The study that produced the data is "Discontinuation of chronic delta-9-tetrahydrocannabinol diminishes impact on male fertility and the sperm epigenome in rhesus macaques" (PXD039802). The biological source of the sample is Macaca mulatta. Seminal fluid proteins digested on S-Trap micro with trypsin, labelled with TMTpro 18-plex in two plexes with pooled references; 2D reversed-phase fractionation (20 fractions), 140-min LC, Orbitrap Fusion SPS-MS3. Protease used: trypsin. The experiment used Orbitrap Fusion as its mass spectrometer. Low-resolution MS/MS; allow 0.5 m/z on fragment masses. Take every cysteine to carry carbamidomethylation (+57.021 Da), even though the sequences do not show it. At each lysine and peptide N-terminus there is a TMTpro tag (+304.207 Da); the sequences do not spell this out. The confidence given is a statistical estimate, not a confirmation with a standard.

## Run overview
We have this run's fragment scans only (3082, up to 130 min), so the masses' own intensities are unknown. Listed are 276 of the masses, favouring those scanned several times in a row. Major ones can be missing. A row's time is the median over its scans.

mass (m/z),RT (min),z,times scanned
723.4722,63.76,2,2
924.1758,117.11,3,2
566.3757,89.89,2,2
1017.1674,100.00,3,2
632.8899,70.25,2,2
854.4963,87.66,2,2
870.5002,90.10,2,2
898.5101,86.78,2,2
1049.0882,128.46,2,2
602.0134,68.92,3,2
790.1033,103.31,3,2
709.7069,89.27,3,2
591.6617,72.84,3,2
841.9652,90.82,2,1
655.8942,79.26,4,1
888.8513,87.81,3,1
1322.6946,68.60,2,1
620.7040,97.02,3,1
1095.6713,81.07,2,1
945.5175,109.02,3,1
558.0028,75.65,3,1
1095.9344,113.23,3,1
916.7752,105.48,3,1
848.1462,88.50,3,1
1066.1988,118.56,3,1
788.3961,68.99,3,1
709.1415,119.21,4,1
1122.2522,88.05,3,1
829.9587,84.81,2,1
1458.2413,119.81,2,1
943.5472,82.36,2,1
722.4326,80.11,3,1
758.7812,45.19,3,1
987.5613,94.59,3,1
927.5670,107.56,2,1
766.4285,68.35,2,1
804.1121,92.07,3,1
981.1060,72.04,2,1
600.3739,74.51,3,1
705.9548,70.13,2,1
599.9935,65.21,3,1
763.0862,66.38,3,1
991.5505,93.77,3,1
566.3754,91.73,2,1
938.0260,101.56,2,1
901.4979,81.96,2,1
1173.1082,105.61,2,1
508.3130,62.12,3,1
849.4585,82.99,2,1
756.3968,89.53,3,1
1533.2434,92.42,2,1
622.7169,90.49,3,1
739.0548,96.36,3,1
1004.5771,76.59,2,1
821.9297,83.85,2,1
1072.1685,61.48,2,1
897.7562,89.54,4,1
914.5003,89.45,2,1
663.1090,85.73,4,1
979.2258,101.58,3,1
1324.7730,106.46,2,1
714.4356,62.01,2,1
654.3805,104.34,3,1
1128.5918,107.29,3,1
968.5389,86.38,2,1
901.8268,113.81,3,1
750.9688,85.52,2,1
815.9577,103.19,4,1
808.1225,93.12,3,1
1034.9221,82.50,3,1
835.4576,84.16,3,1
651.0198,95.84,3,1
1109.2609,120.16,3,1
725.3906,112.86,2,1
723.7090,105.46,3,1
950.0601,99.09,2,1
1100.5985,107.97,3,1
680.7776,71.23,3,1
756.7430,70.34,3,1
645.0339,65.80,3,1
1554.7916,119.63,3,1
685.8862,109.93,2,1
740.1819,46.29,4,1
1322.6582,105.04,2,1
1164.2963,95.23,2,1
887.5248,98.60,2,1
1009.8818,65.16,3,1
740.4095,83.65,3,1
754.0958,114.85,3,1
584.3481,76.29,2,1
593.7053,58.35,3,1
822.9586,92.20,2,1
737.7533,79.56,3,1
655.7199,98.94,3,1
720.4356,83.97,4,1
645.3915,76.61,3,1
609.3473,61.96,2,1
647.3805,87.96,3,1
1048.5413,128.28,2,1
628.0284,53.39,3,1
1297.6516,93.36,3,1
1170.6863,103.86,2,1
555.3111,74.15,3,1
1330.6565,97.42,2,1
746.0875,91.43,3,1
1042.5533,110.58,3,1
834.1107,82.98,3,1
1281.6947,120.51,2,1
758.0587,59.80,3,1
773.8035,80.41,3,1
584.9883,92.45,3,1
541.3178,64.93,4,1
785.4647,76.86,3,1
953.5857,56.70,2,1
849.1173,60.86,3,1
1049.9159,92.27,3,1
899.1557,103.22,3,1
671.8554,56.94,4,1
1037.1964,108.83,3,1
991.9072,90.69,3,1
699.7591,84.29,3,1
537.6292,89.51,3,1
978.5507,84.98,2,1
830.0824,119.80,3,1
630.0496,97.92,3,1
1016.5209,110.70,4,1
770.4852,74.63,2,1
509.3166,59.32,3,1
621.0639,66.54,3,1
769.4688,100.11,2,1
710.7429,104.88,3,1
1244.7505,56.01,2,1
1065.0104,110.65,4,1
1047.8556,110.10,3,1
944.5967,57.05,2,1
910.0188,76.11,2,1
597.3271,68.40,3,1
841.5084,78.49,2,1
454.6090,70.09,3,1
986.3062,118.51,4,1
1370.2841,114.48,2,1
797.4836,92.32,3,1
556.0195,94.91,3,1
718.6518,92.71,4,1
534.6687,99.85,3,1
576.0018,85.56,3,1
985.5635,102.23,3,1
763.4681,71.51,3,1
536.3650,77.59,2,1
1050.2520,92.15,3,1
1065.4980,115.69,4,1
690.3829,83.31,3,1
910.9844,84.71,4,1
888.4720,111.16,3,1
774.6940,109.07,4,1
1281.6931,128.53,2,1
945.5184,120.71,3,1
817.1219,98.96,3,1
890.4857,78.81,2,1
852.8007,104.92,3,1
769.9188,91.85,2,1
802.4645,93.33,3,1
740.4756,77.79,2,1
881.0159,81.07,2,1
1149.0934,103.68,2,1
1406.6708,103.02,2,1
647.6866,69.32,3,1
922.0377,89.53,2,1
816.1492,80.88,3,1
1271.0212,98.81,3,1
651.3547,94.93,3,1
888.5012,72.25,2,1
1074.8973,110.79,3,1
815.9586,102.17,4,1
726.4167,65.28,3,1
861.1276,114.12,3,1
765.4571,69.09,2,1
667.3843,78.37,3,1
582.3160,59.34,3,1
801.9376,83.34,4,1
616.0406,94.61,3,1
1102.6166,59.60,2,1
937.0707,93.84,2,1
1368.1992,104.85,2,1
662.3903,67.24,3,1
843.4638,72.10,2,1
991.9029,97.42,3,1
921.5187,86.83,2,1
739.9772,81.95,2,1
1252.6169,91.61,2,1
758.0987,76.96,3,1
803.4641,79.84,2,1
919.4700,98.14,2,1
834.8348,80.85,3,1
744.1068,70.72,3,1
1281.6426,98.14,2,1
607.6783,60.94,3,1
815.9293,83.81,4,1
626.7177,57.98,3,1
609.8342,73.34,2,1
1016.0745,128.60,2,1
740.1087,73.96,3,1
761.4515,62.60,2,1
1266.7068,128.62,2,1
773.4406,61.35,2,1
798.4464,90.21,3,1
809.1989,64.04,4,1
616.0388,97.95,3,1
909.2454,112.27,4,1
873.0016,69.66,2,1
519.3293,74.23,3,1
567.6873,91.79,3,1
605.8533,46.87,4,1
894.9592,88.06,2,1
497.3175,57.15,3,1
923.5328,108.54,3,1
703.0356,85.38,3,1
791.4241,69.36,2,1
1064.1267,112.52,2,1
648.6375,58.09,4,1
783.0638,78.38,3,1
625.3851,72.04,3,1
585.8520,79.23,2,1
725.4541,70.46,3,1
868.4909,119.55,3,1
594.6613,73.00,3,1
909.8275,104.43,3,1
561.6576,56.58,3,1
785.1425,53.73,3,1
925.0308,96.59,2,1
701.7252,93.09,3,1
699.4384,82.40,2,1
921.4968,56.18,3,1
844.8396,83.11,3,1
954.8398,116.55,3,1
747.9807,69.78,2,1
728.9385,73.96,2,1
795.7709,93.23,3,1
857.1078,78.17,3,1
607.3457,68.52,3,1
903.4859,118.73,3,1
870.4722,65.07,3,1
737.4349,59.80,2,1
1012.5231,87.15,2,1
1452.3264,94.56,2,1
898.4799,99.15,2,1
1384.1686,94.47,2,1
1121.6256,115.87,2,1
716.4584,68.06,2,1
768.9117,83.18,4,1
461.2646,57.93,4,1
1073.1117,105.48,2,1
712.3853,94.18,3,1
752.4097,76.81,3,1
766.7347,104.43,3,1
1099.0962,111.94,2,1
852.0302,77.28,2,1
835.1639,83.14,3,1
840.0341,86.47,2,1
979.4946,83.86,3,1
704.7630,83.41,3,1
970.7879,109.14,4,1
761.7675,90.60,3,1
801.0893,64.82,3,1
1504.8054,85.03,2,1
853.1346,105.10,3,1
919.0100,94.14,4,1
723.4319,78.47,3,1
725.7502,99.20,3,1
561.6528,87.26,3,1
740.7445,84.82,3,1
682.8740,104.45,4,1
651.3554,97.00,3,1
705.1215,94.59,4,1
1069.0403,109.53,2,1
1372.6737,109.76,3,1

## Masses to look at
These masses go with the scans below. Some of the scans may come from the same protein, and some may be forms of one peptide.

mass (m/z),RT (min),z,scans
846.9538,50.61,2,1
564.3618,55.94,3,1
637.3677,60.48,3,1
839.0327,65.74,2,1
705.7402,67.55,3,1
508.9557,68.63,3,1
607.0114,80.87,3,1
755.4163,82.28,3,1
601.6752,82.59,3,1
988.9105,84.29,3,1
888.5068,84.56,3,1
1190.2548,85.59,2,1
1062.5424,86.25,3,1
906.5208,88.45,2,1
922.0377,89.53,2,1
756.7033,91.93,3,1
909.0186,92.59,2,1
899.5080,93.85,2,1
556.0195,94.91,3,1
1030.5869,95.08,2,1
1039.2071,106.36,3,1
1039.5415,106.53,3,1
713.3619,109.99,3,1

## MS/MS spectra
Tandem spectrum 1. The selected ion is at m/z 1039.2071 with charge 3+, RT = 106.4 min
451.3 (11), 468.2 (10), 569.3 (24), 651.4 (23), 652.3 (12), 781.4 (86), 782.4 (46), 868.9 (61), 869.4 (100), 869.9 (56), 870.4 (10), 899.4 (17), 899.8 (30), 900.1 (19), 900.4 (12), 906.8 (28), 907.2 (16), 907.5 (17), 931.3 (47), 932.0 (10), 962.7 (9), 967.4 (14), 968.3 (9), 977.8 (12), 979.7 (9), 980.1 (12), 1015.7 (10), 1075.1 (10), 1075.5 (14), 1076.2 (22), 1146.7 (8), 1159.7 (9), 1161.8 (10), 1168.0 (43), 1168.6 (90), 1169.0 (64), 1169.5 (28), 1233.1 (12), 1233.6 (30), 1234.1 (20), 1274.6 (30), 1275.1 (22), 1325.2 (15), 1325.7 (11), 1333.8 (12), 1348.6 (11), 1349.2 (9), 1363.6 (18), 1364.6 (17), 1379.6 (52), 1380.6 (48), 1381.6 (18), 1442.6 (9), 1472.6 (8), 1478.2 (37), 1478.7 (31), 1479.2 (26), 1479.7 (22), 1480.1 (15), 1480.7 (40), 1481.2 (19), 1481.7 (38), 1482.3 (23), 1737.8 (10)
Explained peaks:
- 451.3: y_1 +K
- 651.4: y_3 +EA
- 869.4: y_12(2+)
- 1075.5: y_16(2+)
- 1168.6: y_17(2+) +W
- 1274.6: y_19(2+) +PD
- 468.2: b_1 +Y
- 569.3: b_2 +T
- 781.4: b_4 +PD
- 967.4: b_5 +W
- 1379.6: b_9
- 1233.6: b_18(2+)
- 652.3: y_3 isotope
- 782.4: b_4 isotope
- 968.3: b_5 isotope
- 1380.6: b_9 isotope
Proposed peptide: YTPDWPSLDSRPLPSWFDEAK
Confidence: 80%
Source protein: Tissue alpha-L-fucosidase (FUCA1, F6Z3H3), if the peptide is right

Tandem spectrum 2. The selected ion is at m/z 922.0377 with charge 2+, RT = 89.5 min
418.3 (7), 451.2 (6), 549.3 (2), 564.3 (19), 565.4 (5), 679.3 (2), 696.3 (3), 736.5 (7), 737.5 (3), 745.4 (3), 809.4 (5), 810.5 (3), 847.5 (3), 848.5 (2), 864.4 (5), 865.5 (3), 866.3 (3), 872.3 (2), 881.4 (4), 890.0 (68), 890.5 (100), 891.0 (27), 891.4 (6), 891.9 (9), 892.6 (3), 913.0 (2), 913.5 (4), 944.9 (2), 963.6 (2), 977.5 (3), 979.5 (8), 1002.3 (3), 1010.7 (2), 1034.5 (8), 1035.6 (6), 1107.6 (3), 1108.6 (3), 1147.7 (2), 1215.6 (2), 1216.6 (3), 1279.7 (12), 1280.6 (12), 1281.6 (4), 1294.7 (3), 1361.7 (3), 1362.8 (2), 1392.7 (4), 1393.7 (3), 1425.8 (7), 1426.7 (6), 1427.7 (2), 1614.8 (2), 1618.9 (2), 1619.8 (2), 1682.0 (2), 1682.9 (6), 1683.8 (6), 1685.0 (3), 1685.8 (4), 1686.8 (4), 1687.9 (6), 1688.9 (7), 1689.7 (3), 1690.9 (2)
Explained peaks:
- 451.2: y_1 +K
- 564.3: y_2 +L
- 736.5: y_4 +GD
- 864.4: y_5 +Q
- 977.5: y_6 +I
- 1034.5: y_7 +G
- 1294.7: y_9 +M(ox)L
- 1425.8: y_10 +M
- 418.3: b_1 +I
- 549.3: b_2 +M
- 696.3: b_3 +M(ox)
- 809.4: b_4 +L
- 866.3: b_5 +G
- 979.5: b_6 +I
- 1107.6: b_7 +Q
- 1279.7: b_9 +GD
- 1392.7: b_10 +L
- 847.5: y_5-17
- 913.0: precursor-18(2+)
- 565.4: y_2 isotope
- 737.5: y_4 isotope
- 810.5: b_4 isotope
- 865.5: y_5 isotope
- 1035.6: y_7 isotope
- 1280.6: b_9 isotope
- 1393.7: b_10 isotope
- 1426.7: y_10 isotope
Proposed peptide: IMM(ox)LGIQGDLK
Confidence: 80%
Close rivals: IM(ox)MLGIQGDLK 15%
Positional isomers that this scan does not fully resolve.
Source protein: Tissue alpha-L-fucosidase (FUCA1, F6Z3H3)

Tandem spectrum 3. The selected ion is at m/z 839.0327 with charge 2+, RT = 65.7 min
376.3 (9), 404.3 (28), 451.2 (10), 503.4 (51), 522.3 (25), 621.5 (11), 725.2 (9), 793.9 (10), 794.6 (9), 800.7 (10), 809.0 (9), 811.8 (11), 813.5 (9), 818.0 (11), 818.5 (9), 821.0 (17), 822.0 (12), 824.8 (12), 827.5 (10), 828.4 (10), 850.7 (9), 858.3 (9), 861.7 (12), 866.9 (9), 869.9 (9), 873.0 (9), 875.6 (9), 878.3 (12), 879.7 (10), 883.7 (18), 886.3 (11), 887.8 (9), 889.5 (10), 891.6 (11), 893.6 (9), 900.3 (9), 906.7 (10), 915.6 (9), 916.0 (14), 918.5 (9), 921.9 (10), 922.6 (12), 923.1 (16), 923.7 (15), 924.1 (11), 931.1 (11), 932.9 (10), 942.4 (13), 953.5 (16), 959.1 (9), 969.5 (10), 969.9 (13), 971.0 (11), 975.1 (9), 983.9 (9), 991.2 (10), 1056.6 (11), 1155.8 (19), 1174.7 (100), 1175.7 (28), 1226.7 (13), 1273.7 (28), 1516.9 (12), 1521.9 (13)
Explained peaks:
- 451.2: y_1 +K
- 522.3: y_2 +A
- 621.5: y_3 +V
- 1174.7: y_8
- 1273.7: y_9 +V
- 404.3: b_1 +V
- 503.4: b_2 +V
- 1056.6: b_7
- 1155.8: b_8 +V
- 1226.7: b_9 +A
- 376.3: a_1
- 915.6: a_6
- 1175.7: y_8 isotope
Proposed peptide: VVPQQSLVAK
Confidence: 98%
Source protein: Prominin 2 (PROM2, A0A5F8ALX6)

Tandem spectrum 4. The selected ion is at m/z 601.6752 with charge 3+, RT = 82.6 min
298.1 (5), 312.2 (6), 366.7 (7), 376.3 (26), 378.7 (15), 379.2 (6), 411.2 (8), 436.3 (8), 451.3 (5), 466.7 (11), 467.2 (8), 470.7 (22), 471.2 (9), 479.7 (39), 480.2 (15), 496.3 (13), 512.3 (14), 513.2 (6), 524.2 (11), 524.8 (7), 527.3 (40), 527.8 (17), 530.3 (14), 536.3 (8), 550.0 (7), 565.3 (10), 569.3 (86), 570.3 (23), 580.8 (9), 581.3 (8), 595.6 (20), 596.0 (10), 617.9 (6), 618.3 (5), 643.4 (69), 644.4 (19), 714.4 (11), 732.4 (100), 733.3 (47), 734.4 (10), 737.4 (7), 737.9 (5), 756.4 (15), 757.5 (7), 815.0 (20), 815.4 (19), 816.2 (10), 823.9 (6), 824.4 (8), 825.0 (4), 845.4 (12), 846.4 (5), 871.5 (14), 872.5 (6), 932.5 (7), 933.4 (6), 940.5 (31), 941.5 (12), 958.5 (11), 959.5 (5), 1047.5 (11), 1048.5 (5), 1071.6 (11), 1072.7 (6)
Explained peaks:
- 312.2: y_2 +HR
- 411.2: y_3 +V
- 512.3: y_4 +T
- 569.3: y_5 +G
- 732.4: y_6 +Y
- 366.7: y_6(2+)
- 845.4: y_7 +L
- 932.5: y_8 +S
- 466.7: y_8(2+)
- 1047.5: y_9 +D
- 524.2: y_9(2+)
- 580.8: y_10(2+) +L
- 376.3: b_1 +A
- 530.3: b_3 +PG
- 643.4: b_4 +L
- 756.4: b_5 +L
- 871.5: b_6 +D
- 958.5: b_7 +S
- 479.7: b_7(2+)
- 1071.6: b_8 +L
- 536.3: b_8(2+)
- 617.9: b_9(2+) +Y
- 815.0: b_13(2+)
- 940.5: b_7-18
- 527.3: b_8-18(2+)
- 737.4: b_12-18(2+)
- 470.7: b_7-18(2+) or y_13-18(3+)
- 714.4: y_13(2+) or y_6-18
- 595.6: precursor-18(3+)
- 513.2: y_4 isotope
- 570.3: y_5 isotope
- 644.4: b_4 isotope
- 733.3: y_6 isotope
- 757.5: b_5 isotope
- 846.4: y_7 isotope
- 872.5: b_6 isotope
- 941.5: b_7-18 isotope
- 959.5: b_7 isotope
- 1048.5: y_9 isotope
- 1072.7: b_8 isotope
Proposed peptide: APGLLDSLYGTVHR
Confidence: 99%
Source protein: Prominin 2 (PROM2, A0A5F8ALX6)

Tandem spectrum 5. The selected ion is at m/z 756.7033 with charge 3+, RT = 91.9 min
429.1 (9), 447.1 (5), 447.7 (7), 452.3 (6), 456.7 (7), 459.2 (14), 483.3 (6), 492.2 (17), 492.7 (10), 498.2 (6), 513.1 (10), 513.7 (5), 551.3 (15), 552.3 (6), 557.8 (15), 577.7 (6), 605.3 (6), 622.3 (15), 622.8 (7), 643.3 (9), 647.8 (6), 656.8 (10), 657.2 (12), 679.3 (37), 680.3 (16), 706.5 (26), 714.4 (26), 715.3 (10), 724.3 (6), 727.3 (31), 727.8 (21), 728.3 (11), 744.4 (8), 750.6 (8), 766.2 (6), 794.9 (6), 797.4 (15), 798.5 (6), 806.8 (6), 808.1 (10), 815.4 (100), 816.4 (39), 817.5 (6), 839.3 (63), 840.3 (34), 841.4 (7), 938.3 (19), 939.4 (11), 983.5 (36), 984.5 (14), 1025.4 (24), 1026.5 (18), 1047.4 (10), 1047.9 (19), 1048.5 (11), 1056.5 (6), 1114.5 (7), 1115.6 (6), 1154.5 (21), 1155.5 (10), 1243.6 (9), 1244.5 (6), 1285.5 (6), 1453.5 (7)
Explained peaks:
- 459.2: y_3 +FHR
- 622.3: y_4 +Y
- 679.3: y_5 +G
- 839.3: y_6 +C
- 938.3: y_7 +V
- 1025.4: y_8 +S
- 513.7: y_8(2+)
- 1154.5: y_9 +E
- 577.7: y_9(2+)
- 1285.5: y_10 +M
- 643.3: y_10(2+)
- 429.1: y_10(3+)
- 1453.5: y_12 +PA
- 727.3: y_12(2+)
- 452.3: b_1 +F
- 551.3: b_2 +V
- 714.4: b_3 +Y
- 815.4: b_4 +T
- 983.5: b_6 +PA
- 492.2: b_6(2+)
- 1114.5: b_7 +M
- 557.8: b_7(2+)
- 1243.6: b_8 +E
- 1047.9: b_15(2+)
- 605.3: y_4-17
- 797.4: b_4-18
- 656.8: b_9-18(2+)
- 706.5: b_10-18(2+)
- 552.3: b_2 isotope
- 680.3: y_5 isotope
- 715.3: b_3 isotope
- 798.5: b_4-18 isotope
- 816.4: b_4 isotope
- 840.3: y_6 isotope
- 939.4: y_7 isotope
- 984.5: b_6 isotope
- 1026.5: y_8 isotope
- 1115.6: b_7 isotope
- 1155.5: y_9 isotope
- 1244.5: b_8 isotope
Proposed peptide: FVYTPAMESVCGYFHR
Confidence: 99%
Source protein: Metalloproteinase inhibitor 1 (TIMP1, Q95KL9)

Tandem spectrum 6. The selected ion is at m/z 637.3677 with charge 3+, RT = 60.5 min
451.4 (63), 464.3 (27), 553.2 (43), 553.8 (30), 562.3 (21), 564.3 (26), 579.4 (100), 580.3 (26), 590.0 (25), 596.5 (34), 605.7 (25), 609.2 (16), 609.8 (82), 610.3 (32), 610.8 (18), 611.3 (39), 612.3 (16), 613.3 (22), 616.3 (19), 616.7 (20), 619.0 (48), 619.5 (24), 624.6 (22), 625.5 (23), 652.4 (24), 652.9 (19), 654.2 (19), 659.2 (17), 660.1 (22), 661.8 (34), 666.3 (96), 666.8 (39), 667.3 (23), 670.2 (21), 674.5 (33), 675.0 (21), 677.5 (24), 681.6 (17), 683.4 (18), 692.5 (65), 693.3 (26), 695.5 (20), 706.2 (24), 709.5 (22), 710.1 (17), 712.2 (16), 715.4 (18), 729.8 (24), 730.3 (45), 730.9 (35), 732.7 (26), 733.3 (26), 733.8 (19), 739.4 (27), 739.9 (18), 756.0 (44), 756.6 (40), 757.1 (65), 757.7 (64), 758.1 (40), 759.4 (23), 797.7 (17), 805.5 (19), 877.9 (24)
Explained peaks:
- 451.4: y_1 +K
- 579.4: y_2 +Q
- 692.5: y_3 +I
- 805.5: y_4 +L
- 759.4: b_4
- 553.2: b_7(2+) +SVC
- 609.8: b_8(2+) +L
- 666.3: b_9(2+) +I
- 730.3: b_10(2+) +Q
- 580.3: y_2 isotope
Proposed peptide: YGPHSVCLIQK
Confidence: 99%
Source protein: Leishmanolysin-like peptidase (LMLN, H9H2M5)

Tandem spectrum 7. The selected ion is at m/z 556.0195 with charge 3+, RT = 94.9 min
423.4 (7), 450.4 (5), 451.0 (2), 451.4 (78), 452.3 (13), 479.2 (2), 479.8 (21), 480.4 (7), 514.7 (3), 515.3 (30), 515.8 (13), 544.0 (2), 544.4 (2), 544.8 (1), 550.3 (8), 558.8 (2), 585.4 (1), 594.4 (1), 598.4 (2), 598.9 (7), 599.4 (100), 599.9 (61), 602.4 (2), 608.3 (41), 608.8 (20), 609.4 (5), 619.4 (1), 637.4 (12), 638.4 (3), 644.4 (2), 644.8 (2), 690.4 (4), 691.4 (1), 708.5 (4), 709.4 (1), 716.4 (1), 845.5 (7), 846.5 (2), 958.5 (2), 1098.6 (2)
Explained peaks:
- 451.4: y_1 +K
- 637.4: y_3 +SV
- 708.5: y_4 +A
- 845.5: b_5
- 423.4: b_5(2+)
- 479.8: b_6(2+) +L
- 515.3: b_7(2+) +A
- 608.3: b_9(2+) +SV
- 690.4: y_4-18
- 599.4: b_9-18(2+)
- 452.3: y_1 isotope
- 638.4: y_3 isotope
- 691.4: y_4-18 isotope
- 709.4: y_4 isotope
- 846.5: b_5 isotope
Proposed peptide: ALLNELASVK
Confidence: 99%
Source protein: Prominin 2 (PROM2, A0A5F8ALX6)

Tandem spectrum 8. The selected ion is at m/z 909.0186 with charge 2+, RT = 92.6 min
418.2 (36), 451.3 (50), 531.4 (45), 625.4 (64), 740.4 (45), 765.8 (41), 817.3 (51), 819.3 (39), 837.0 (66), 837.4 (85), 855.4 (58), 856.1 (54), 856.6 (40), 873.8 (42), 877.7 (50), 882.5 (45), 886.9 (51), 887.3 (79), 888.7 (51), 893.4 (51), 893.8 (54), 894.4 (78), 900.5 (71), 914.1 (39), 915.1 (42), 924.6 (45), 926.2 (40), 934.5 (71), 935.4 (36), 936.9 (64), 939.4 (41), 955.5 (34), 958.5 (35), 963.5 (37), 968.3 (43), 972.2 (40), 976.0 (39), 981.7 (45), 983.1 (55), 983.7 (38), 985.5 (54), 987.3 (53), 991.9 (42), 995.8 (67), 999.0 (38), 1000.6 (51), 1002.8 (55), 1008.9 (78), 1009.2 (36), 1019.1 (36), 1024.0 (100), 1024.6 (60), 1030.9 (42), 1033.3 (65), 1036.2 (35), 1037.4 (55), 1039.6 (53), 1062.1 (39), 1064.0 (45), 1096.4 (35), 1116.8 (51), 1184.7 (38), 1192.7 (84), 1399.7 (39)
Explained peaks:
- 451.3: y_1 +K
- 625.4: y_3 +SS
- 740.4: y_4 +D
- 887.3: y_5 +F
- 1000.6: y_6 +L
- 1399.7: y_10
- 418.2: b_1 +L
- 817.3: b_5
- 1192.7: b_8 +LFD
Proposed peptide: LGVQDLFDSSK
Confidence: 90%
Source protein: Serpin family B member 1 (SERPINB1, A0A5F8AVB2)

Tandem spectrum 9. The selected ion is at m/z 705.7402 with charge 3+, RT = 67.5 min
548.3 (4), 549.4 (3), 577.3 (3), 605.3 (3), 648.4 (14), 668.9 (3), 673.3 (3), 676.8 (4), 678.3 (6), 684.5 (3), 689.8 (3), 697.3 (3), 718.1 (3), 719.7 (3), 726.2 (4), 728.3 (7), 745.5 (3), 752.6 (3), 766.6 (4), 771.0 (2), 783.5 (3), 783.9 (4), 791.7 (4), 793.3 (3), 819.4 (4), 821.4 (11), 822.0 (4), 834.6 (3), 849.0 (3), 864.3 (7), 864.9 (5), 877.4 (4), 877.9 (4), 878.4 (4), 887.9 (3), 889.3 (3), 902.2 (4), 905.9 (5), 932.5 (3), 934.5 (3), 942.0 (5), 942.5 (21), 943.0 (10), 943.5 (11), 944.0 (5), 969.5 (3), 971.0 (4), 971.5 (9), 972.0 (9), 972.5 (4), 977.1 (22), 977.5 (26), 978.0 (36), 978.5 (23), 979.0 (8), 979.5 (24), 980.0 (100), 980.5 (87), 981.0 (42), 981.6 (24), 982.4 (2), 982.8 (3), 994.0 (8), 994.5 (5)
Explained peaks:
- 577.3: b_3 +GSQ
- 819.4: b_5 +EL
- 932.5: b_6 +L
- 821.4: b_9(2+) +NYK
- 942.5: b_11(2+) +LE
- 971.5: b_12(2+) +G
Proposed peptide: GSQELLNYKLEGR
Confidence: 90%
Source protein: Semenogelin II (A0A5F8AN13)

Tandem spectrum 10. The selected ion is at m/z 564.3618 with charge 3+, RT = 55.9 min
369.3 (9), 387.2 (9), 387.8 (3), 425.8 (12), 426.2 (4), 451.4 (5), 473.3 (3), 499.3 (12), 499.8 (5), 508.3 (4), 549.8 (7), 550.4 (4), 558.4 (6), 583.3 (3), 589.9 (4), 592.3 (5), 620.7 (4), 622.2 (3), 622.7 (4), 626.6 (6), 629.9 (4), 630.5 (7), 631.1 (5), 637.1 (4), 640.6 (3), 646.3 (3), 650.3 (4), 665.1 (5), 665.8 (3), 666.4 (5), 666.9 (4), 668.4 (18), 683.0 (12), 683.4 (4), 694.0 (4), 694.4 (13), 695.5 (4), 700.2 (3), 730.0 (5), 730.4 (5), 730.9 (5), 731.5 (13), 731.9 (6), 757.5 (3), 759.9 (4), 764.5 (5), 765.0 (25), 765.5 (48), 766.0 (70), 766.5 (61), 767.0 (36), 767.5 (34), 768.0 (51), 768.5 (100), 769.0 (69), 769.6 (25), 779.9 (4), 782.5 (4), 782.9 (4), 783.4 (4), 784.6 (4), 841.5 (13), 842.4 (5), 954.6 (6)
Explained peaks:
- 451.4: y_1 +K
- 508.3: y_2 +G
- 694.4: y_4 +EG
- 841.5: y_5 +F
- 954.6: y_6 +I
- 369.3: b_1(2+) +K
- 425.8: b_2(2+) +I
- 499.3: b_3(2+) +F
- 695.5: y_4 isotope
- 842.4: y_5 isotope
Proposed peptide: KIFEGGK
Confidence: 80%
Close rivals: KLFEGGK 10%
The I/L forms fit the peaks equally well.
Source protein: Acrosomal vesicle protein 1 (ACRV1, F6VYA2)

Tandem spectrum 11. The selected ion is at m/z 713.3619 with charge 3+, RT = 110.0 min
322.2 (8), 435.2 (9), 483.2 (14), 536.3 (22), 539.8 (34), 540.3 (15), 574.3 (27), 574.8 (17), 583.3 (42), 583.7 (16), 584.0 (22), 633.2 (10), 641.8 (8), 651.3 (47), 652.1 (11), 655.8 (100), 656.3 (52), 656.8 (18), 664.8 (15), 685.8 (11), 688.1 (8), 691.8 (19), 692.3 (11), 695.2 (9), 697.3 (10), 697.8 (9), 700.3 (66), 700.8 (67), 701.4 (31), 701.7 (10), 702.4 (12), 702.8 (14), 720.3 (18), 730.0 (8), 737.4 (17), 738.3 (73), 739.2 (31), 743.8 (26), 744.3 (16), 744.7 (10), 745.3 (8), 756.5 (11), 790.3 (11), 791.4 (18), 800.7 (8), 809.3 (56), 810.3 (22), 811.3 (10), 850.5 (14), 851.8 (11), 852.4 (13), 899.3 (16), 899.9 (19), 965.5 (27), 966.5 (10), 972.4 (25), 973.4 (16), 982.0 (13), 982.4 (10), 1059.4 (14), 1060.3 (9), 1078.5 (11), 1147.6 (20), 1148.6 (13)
Explained peaks:
- 322.2: y_2 +M(ox)R
- 435.2: y_3 +L
- 536.3: y_4 +T
- 651.3: y_5 +D
- 738.3: y_6 +S
- 809.3: y_7 +A
- 972.4: y_8 +Y
- 1059.4: y_9 +S
- 737.4: b_4
- 850.5: b_5 +I
- 965.5: b_6 +D
- 1078.5: b_7 +L
- 539.8: b_7(2+)
- 583.3: b_8(2+) +S
- 664.8: b_9(2+) +Y
- 700.3: b_10(2+) +A
- 743.8: b_11(2+) +S
- 982.0: b_15(2+)
- 633.2: y_5-18
- 791.4: y_7-18
- 1147.6: b_8-18
- 655.8: b_9-18(2+)
- 652.1: y_5 isotope
- 739.2: y_6 isotope
- 810.3: y_7 isotope
- 966.5: b_6 isotope
- 973.4: y_8 isotope
- 1060.3: y_9 isotope
- 1148.6: b_8-18 isotope
Proposed peptide: LGMMIDLSYASDTLM(ox)R isolated at M+1
Confidence: 99%
Source protein: Dipeptidase 3 (DPEP3, F7G4B9)

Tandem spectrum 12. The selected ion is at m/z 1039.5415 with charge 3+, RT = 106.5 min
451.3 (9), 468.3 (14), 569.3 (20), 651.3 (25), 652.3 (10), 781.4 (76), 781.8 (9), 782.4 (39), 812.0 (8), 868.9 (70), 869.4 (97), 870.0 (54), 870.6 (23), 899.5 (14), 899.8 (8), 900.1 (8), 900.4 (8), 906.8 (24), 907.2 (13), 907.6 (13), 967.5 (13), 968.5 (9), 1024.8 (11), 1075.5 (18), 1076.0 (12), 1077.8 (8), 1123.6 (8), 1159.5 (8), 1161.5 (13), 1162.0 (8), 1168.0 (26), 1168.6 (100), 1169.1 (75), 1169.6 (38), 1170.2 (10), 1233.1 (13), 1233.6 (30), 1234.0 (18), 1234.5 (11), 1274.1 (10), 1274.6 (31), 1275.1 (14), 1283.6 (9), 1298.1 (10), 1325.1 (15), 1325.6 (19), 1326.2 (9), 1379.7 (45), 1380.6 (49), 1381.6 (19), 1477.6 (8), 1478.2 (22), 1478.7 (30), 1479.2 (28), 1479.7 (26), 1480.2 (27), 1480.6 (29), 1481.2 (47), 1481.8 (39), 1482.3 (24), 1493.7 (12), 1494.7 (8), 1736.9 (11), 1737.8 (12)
Explained peaks:
- 451.3: y_1 +K
- 651.3: y_3 +EA
- 1283.6: y_8
- 1493.7: y_10 +PL
- 1736.9: y_12 +SR
- 869.4: y_12(2+)
- 1075.5: y_16(2+)
- 1168.6: y_17(2+) +W
- 1274.6: y_19(2+) +PD
- 468.3: b_1 +Y
- 569.3: b_2 +T
- 781.4: b_4 +PD
- 967.5: b_5 +W
- 1379.7: b_9
- 812.0: b_11(2+) +SR
- 1233.6: b_18(2+)
- 1298.1: b_19(2+) +E
- 1123.6: a_7
- 652.3: y_3 isotope
- 968.5: b_5 isotope
- 1494.7: y_10 isotope
- 1737.8: y_12 isotope
Proposed peptide: YTPDWPSLDSRPLPSWFDEAK isolated at M+1
Confidence: 99%
Source protein: Tissue alpha-L-fucosidase (FUCA1, F6Z3H3)

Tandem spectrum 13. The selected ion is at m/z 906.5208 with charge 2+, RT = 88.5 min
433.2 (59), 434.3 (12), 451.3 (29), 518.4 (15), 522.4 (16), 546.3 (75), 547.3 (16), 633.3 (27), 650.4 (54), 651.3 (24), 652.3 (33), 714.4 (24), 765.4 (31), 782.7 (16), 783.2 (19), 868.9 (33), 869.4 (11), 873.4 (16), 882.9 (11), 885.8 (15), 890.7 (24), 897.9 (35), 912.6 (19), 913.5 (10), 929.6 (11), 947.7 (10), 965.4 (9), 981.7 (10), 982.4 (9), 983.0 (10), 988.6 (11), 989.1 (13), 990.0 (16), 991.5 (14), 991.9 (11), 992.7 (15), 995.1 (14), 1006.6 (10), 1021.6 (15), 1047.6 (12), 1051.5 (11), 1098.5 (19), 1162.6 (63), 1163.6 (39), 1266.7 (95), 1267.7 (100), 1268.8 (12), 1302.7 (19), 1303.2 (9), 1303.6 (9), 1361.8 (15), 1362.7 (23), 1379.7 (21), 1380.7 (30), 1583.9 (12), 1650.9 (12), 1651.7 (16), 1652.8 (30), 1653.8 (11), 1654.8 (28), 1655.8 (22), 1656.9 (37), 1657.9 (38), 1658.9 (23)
Explained peaks:
- 451.3: y_1 +K
- 522.4: y_2 +A
- 650.4: y_3 +Q
- 765.4: y_4 +D
- 912.6: y_5 +F
- 1098.5: y_6 +W
- 1266.7: y_8 +PA
- 1379.7: y_9 +L
- 433.2: b_1 +Q
- 546.3: b_2 +L
- 714.4: b_4 +PA
- 1047.6: b_6 +WF
- 1162.6: b_7 +D
- 633.3: y_3-17
- 1362.7: y_9-17
- 518.4: a_2
- 1361.8: b_9 or y_9-18
- 897.9: precursor-18(2+)
- 547.3: b_2 isotope
- 651.3: y_3 isotope
- 913.5: y_5 isotope
- 1163.6: b_7 isotope
Proposed peptide: QLPAWFDQAK
Confidence: 99%
Source protein: Alpha-L-fucosidase (FUCA2, A0A5F8AA32)

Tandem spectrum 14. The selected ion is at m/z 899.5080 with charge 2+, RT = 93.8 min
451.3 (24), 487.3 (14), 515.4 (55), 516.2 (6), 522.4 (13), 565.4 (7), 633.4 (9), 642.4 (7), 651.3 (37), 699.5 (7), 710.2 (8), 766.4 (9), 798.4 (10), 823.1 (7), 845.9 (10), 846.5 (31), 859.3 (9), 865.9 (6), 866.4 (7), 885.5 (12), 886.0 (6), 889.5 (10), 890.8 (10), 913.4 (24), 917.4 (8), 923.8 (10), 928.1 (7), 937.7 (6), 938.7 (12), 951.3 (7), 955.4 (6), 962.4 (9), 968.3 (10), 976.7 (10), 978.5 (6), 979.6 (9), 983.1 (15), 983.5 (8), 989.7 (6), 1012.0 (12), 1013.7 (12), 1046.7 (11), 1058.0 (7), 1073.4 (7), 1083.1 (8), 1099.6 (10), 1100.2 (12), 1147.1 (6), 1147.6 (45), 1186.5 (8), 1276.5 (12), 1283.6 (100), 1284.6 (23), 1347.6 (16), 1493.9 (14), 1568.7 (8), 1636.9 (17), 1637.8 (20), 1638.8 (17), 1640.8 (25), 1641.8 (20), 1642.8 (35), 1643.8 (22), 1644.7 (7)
Explained peaks:
- 451.3: y_1 +K
- 522.4: y_2 +A
- 651.3: y_3 +E
- 766.4: y_4 +D
- 913.4: y_5 +F
- 1099.6: y_6 +W
- 1186.5: y_7 +S
- 1283.6: y_8 +P
- 642.4: y_8(2+)
- 515.4: b_2 +PL
- 699.5: b_4 +PS
- 885.5: b_5 +W
- 1147.6: b_7 +FD
- 1276.5: b_8 +E
- 1347.6: b_9 +A
- 487.3: a_2
- 633.4: y_3-18 or y_8-18(2+)
- 516.2: b_2 isotope
- 1284.6: y_8 isotope
Proposed peptide: PLPSWFDEAK
Confidence: 99%
Source protein: Tissue alpha-L-fucosidase (FUCA1, F6Z3H3)

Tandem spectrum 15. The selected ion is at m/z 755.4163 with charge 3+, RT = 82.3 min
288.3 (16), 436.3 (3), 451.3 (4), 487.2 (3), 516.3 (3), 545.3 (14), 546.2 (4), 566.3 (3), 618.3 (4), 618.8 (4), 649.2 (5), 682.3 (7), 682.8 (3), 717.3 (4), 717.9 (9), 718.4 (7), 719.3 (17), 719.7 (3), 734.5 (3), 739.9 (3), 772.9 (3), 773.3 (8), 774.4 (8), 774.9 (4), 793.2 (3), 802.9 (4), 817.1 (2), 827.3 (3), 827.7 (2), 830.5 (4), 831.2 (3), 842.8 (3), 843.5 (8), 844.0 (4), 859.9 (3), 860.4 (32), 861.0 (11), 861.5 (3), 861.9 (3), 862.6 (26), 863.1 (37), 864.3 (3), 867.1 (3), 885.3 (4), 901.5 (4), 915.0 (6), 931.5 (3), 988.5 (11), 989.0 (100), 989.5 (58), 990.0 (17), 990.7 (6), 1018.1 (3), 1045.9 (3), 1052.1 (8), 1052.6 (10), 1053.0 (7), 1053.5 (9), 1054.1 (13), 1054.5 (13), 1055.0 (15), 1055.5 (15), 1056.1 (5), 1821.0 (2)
Explained peaks:
- 288.3: y_2 +IR
- 545.3: y_5 +AAD
- 717.3: y_7 +GD
- 830.5: y_8 +L
- 901.5: y_9 +A
- 451.3: y_9(2+)
- 915.0: y_14(2+)
- 436.3: b_1 +M
- 516.3: b_3(2+) +YK
- 618.3: b_5(2+) +GF
- 682.3: b_6(2+) +Q
- 717.9: b_7(2+) +A
- 774.4: b_8(2+) +L
- 802.9: b_9(2+) +G
- 860.4: b_10(2+) +D
- 931.5: b_12(2+) +AA
- 989.0: b_13(2+) +D
- 546.2: y_5 isotope
Proposed peptide: MYKGFQALGDAADIR
Confidence: 99%
Source protein: Metalloproteinase inhibitor 1 (TIMP1, Q95KL9)

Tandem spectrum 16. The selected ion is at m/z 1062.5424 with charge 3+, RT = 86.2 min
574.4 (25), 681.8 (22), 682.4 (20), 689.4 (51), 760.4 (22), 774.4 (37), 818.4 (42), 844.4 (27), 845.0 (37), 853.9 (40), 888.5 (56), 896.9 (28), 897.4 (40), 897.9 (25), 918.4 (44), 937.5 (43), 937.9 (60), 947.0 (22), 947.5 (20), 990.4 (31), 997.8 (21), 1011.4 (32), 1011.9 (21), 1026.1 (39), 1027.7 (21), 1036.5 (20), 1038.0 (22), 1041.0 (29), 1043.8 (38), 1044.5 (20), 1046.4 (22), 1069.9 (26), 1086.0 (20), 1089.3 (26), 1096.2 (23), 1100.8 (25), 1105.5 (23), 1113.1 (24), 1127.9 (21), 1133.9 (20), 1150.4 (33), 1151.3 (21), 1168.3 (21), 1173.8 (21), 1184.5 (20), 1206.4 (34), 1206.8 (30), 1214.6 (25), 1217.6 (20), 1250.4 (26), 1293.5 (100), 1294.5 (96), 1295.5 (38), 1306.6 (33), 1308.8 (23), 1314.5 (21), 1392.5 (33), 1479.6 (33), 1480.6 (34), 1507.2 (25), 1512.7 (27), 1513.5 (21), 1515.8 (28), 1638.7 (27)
Explained peaks:
- 918.4: y_8
- 1046.4: y_9 +Q
- 1206.4: y_10 +C
- 1293.5: y_11 +S
- 1392.5: y_12 +V
- 1479.6: y_13 +S
- 1086.0: y_19(2+)
- 1214.6: b_9
- 681.8: b_10(2+) +F
- 774.4: b_11(2+) +W
- 818.4: b_12(2+) +S
- 853.9: b_13(2+) +A
- 897.4: b_14(2+) +S
- 947.0: b_15(2+) +V
- 990.4: b_16(2+) +S
- 1069.9: b_17(2+) +C
- 1133.9: b_18(2+) +Q
- 1184.5: b_19(2+) +T
- 1041.0: y_18-18(2+)
- 844.4: b_13-18(2+)
- 937.5: b_15-18(2+)
- 574.4: b_2 or y_5
- 689.4: b_3 or y_6
- 1306.6: y_24(2+) or b_21(2+)
- 1294.5: y_11 isotope
- 1480.6: y_13 isotope
Proposed peptide: LRDGLVGAQFWSASVSCQTQDQTAVR isolated at M+1
Confidence: 50%
Close rivals: LRDGLVGAQ(deam)FWSASVSCQTQDQTAVR 10%; LR(cit)DGLVGAQFWSASVSCQTQDQTAVR 5%
Source protein: Dipeptidase 3 (DPEP3, F7G4B9), if the peptide is right

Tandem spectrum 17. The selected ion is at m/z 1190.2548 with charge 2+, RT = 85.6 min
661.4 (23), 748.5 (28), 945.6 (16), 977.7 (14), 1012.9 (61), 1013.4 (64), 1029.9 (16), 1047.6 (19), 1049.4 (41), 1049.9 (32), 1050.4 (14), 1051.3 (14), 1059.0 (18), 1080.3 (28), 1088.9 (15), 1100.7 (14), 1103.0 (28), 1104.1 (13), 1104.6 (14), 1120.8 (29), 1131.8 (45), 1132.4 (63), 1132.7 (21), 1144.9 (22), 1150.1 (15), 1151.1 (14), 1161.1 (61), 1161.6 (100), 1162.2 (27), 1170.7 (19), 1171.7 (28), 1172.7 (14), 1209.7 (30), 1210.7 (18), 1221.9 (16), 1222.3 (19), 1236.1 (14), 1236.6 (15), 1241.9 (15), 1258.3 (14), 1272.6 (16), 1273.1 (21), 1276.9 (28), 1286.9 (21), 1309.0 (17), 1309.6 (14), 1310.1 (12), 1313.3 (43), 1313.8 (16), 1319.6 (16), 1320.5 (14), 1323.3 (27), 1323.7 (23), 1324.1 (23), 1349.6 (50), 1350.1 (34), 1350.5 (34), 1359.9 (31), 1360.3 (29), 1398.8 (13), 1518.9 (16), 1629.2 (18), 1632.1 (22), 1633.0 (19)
Explained peaks:
- 661.4: y_3 +PLK
- 748.5: y_4 +S
- 1170.7: y_8
- 1209.7: b_5
- 1518.9: b_8 +PVI
- 1632.1: b_9 +I
- 977.7: b_3-18
- 1210.7: b_5 isotope
- 1633.0: b_9 isotope
Proposed peptide: KEETIPVIISPLK
Confidence: 90%
Source protein: Interleukin-1 receptor type 2 (EGK_05626, A0A8J8XTE9)

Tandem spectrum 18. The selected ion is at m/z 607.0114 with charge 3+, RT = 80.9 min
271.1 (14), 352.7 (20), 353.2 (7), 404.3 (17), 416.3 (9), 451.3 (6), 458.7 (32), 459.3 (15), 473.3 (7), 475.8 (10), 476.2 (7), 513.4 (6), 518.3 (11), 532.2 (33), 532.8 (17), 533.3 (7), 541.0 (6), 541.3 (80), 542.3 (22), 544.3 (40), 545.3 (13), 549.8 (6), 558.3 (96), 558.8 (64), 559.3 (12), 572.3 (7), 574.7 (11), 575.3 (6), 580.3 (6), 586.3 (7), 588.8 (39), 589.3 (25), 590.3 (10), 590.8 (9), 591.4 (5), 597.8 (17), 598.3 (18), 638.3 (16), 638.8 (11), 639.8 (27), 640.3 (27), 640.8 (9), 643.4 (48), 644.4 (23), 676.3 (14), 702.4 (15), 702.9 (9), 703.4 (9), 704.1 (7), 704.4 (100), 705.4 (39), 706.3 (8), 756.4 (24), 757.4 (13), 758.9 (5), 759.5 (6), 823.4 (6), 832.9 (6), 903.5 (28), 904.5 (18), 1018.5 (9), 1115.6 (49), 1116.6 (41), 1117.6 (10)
Explained peaks:
- 416.3: y_3 +IQR
- 544.3: y_4 +Q
- 643.4: y_5 +V
- 756.4: y_6 +L
- 903.5: y_7 +F
- 1018.5: y_8 +D
- 1115.6: y_9 +P
- 558.3: y_9(2+)
- 639.8: y_10(2+) +Y
- 404.3: b_1 +V
- 541.3: b_2 +H
- 271.1: b_2(2+)
- 704.4: b_3 +Y
- 352.7: b_3(2+)
- 458.7: b_5(2+) +PD
- 532.2: b_6(2+) +F
- 588.8: b_7(2+) +L
- 638.3: b_8(2+) +V
- 702.4: b_9(2+) +Q
- 758.9: b_10(2+) +I
- 823.4: b_11(2+) +Q
- 513.4: a_2
- 676.3: a_3
- 542.3: b_2 isotope
- 545.3: y_4 isotope
- 644.4: y_5 isotope
- 705.4: b_3 isotope
- 757.4: y_6 isotope
- 904.5: y_7 isotope
- 1116.6: y_9 isotope
Proposed peptide: VHYPDFLVQIQR
Confidence: 99%
Source protein: Prominin 2 (PROM2, A0A5F8ALX6)

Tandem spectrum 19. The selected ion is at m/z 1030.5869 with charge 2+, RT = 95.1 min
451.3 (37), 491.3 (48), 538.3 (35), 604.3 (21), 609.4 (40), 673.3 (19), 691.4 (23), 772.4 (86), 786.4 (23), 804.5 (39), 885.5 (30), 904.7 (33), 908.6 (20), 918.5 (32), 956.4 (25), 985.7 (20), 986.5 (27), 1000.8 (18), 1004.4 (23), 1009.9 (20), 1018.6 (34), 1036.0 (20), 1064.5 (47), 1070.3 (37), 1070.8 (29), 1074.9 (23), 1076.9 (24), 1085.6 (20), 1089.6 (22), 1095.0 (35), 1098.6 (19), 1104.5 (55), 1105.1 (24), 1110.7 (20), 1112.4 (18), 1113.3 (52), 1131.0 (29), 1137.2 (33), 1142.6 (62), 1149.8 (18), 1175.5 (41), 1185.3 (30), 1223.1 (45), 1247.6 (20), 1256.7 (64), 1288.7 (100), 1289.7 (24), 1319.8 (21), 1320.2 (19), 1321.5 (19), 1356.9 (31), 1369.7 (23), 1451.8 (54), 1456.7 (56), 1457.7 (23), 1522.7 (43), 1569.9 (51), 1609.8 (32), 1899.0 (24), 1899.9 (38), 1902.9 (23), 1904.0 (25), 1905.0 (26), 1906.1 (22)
Explained peaks:
- 451.3: y_1 +K
- 538.3: y_2 +S
- 609.4: y_3 +A
- 772.4: y_4 +Y
- 885.5: y_5 +I
- 1085.6: y_7 +EA
- 1142.6: y_8 +G
- 1256.7: y_9 +N
- 1369.7: y_10 +I
- 1456.7: y_11 +S
- 1569.9: y_12 +L
- 491.3: b_1 +W
- 604.3: b_2 +L
- 691.4: b_3 +S
- 804.5: b_4 +I
- 918.5: b_5 +N
- 1104.5: b_7 +GE
- 1175.5: b_8 +A
- 1288.7: b_9 +I
- 1451.8: b_10 +Y
- 1522.7: b_11 +A
- 1609.8: b_12 +S
- 673.3: b_3-18
- 786.4: b_4-18
- 1289.7: b_9 isotope
- 1457.7: y_11 isotope
Proposed peptide: WLSINGEAIYASK
Confidence: 99%
Source protein: Tissue alpha-L-fucosidase (FUCA1, F6Z3H3)

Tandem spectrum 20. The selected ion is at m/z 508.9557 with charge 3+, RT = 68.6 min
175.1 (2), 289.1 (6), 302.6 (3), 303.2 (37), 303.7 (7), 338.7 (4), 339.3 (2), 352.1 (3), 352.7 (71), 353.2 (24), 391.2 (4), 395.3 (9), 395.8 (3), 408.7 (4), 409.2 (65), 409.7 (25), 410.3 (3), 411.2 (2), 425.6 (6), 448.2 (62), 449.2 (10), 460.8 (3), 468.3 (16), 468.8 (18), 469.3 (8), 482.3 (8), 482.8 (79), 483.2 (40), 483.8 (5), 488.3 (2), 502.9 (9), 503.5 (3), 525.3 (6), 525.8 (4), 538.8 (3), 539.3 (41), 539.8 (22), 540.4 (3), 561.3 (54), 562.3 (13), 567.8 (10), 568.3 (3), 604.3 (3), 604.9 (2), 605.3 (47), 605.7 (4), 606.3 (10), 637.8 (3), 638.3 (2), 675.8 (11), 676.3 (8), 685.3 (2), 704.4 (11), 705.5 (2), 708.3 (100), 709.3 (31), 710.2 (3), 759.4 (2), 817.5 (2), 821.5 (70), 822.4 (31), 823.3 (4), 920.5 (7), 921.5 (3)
Explained peaks:
- 175.1: y_1 +R
- 391.2: y_3 +TD
- 448.2: y_4 +G
- 561.3: y_5 +L
- 708.3: y_6 +F
- 821.5: y_7 +L
- 920.5: y_8 +V
- 460.8: y_8(2+)
- 468.3: b_1 +Y
- 605.3: b_2 +H
- 303.2: b_2(2+)
- 704.4: b_3 +V
- 352.7: b_3(2+)
- 817.5: b_4 +L
- 409.2: b_4(2+)
- 482.8: b_5(2+) +F
- 539.3: b_6(2+) +L
- 567.8: b_7(2+) +G
- 675.8: b_9(2+) +TD
- 502.9: precursor-18(3+)
- 449.2: y_4 isotope
- 562.3: y_5 isotope
- 705.5: b_3 isotope
- 709.3: y_6 isotope
- 822.4: y_7 isotope
- 921.5: y_8 isotope
Proposed peptide: YHVLFLGTDR
Confidence: 99%
Source protein: Semaphorin-3C (SEMA3C, F7HNG1)

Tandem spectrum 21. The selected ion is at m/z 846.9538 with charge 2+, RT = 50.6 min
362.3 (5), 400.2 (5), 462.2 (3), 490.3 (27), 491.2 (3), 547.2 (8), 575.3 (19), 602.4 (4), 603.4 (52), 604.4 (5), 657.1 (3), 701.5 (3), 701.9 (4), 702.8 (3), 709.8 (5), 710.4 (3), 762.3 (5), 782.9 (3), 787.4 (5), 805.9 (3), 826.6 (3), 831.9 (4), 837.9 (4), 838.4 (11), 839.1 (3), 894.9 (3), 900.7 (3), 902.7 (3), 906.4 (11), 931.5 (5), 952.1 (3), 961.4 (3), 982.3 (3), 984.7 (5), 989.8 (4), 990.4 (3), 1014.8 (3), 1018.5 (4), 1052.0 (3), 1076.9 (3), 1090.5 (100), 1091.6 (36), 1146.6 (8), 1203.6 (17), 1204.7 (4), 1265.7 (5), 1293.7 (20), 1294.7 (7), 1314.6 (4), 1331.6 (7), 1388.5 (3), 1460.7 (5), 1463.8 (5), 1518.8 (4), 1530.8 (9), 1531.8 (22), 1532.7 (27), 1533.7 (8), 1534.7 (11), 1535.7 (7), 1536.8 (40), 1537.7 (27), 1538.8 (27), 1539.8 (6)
Explained peaks:
- 400.2: y_3 +PQR
- 547.2: y_4 +F
- 762.3: y_6 +SQ
- 906.4: y_8 +GS
- 1090.5: y_10 +PS
- 1203.6: y_11 +L
- 602.4: y_11(2+)
- 1331.6: y_12 +Q
- 362.3: b_1 +G
- 490.3: b_2 +Q
- 603.4: b_3 +L
- 787.4: b_5 +PS
- 931.5: b_7 +GS
- 1018.5: b_8 +S
- 1146.6: b_9 +Q
- 1293.7: b_10 +F
- 1518.8: b_12 +PQ
- 1314.6: y_12-17
- 826.6: b_6-18
- 575.3: a_3
- 1265.7: a_10
- 837.9: precursor-18(2+)
- 491.2: b_2 isotope
- 604.4: b_3 isotope
- 1091.6: y_10 isotope
- 1204.7: y_11 isotope
- 1294.7: b_10 isotope
Proposed peptide: GQLPSGSSQFPQR
Confidence: 99%
Source protein: Semenogelin II (A0A5F8AN13)

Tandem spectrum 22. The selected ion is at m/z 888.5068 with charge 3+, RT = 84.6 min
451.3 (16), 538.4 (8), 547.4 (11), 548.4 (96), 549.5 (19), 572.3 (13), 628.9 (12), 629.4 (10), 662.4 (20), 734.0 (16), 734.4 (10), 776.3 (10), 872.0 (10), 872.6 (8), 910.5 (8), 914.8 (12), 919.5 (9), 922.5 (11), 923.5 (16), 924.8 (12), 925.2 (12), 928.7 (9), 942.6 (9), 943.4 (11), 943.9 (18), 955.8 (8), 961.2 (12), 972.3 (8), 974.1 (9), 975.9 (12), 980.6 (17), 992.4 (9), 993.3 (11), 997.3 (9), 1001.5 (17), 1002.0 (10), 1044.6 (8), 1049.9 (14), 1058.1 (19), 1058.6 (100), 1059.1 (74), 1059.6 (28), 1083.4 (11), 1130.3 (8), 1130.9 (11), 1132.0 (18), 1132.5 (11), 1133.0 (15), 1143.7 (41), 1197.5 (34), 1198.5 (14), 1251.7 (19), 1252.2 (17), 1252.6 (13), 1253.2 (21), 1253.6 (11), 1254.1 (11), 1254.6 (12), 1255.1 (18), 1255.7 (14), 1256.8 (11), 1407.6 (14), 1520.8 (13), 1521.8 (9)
Explained peaks:
- 451.3: y_1 +K
- 548.4: y_2 +P
- 980.6: y_3 +K
- 1143.7: y_4 +Y
- 572.3: y_4(2+)
- 1256.8: y_5 +I
- 628.9: y_5(2+)
- 734.0: y_7(2+) +PI
- 1001.5: y_11(2+)
- 547.4: b_2 +EL
- 662.4: b_3 +D
- 776.3: b_4 +N
- 923.5: b_5 +F
- 1197.5: b_7 +CN
- 1520.8: b_10 +PII
- 1058.6: b_12(2+) +YK
- 549.5: y_2 isotope
- 1198.5: b_7 isotope
- 1521.8: b_10 isotope
Proposed peptide: ELDNFCNPIIYKPK
Confidence: 99%
Source protein: Heat shock 70 kDa protein 4L (HSPA4L, A0A1D5R641)

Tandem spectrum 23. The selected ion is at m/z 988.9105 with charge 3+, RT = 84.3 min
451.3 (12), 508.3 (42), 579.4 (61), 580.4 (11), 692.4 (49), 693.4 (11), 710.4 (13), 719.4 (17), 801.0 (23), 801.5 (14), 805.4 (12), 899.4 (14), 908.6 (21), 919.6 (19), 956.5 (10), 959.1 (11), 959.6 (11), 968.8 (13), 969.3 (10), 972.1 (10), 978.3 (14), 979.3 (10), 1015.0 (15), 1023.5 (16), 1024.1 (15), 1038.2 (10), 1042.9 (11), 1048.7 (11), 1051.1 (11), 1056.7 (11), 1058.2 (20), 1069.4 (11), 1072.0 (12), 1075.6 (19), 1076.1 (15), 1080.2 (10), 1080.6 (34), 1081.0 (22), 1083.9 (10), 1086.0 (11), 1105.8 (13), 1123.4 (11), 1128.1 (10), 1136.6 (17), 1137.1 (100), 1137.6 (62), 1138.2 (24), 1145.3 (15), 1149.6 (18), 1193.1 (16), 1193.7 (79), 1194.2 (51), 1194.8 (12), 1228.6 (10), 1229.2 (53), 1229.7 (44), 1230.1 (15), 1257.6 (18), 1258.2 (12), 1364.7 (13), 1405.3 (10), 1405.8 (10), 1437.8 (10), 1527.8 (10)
Explained peaks:
- 451.3: y_1 +K
- 508.3: y_2 +G
- 579.4: y_3 +A
- 692.4: y_4 +I
- 805.4: y_5 +L
- 919.6: y_6 +N
- 1048.7: y_7 +E
- 1149.6: y_8 +T
- 1364.7: y_10 +SQ
- 1527.8: y_11 +Y
- 972.1: y_15(2+)
- 1437.8: b_8
- 719.4: b_8(2+)
- 801.0: b_9(2+) +Y
- 959.1: b_12(2+) +SQT
- 1023.5: b_13(2+) +E
- 1080.6: b_14(2+) +N
- 1137.1: b_15(2+) +L
- 1193.7: b_16(2+) +I
- 1229.2: b_17(2+) +A
- 1257.6: b_18(2+) +G
- 1128.1: b_15-18(2+)
- 580.4: y_3 isotope
- 693.4: y_4 isotope
Proposed peptide: KVVSQSSIYSQTENLIAGK
Confidence: 99%
Source protein: Semenogelin II (A0A5F8AN13)

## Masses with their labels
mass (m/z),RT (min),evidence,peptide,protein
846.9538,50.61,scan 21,GQLPSGSSQFPQR,Semenogelin II (A0A5F8AN13)
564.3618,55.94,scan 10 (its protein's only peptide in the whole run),KIFEGGK (I or L uncertain),ACRV1 (rests on one peptide)
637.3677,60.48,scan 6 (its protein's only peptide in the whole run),YGPHSVCLIQK,LMLN (rests on one peptide)
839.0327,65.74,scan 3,VVPQQSLVAK,PROM2
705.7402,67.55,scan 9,GSQELLNYKLEGR,Semenogelin II (A0A5F8AN13)
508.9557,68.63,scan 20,YHVLFLGTDR,SEMA3C
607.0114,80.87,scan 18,VHYPDFLVQIQR,PROM2
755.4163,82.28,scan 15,MYKGFQALGDAADIR,TIMP1
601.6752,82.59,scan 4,APGLLDSLYGTVHR,PROM2
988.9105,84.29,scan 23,KVVSQSSIYSQTENLIAGK,Semenogelin II (A0A5F8AN13)
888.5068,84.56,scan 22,ELDNFCNPIIYKPK,HSPA4L
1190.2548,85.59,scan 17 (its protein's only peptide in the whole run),KEETIPVIISPLK,Interleukin-1 receptor type 2 (A0A8J8XTE9) (rests on one peptide)
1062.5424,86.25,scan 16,LRDGLVGAQFWSASVSCQTQDQTAVR isolated at M+1 (uncertain),"DPEP3, if the peptide is right"
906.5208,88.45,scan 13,QLPAWFDQAK,FUCA2
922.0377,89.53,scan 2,IMM(ox)LGIQGDLK (site uncertain),FUCA1
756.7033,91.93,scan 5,FVYTPAMESVCGYFHR,TIMP1
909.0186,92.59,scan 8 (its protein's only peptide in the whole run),LGVQDLFDSSK,SERPINB1 (rests on one peptide)
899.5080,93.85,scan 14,PLPSWFDEAK,FUCA1
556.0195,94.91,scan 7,ALLNELASVK,PROM2
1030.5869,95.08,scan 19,WLSINGEAIYASK,FUCA1
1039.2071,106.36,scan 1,YTPDWPSLDSRPLPSWFDEAK (uncertain),"FUCA1, if the peptide is right"
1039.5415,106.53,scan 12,YTPDWPSLDSRPLPSWFDEAK isolated at M+1,FUCA1
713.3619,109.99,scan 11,LGMMIDLSYASDTLM(ox)R isolated at M+1,DPEP3

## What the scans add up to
- Scans 2, 12, 14 and 19: 4 peptides of Tissue alpha-L-fucosidase (FUCA1, F6Z3H3). These scans cover residues 141-161, 465-477 and 525-535 of its 570 residues. Scan 1 may belong here too.
- Scans 3, 4, 7 and 18: 4 peptides of Prominin 2 (PROM2, A0A5F8ALX6). These scans cover residues 56-69, 86-95, 617-628 and 673-682 of its 834 residues.
- Scans 5 and 15: 2 peptides of Metalloproteinase inhibitor 1 (TIMP1, Q95KL9). These scans cover residues 68-98 of its 207 residues.
- Scans 9, 21 and 23: 3 peptides of Semenogelin II (A0A5F8AN13). These scans cover residues 24-36, 96-108 and 661-679 of its 756 residues.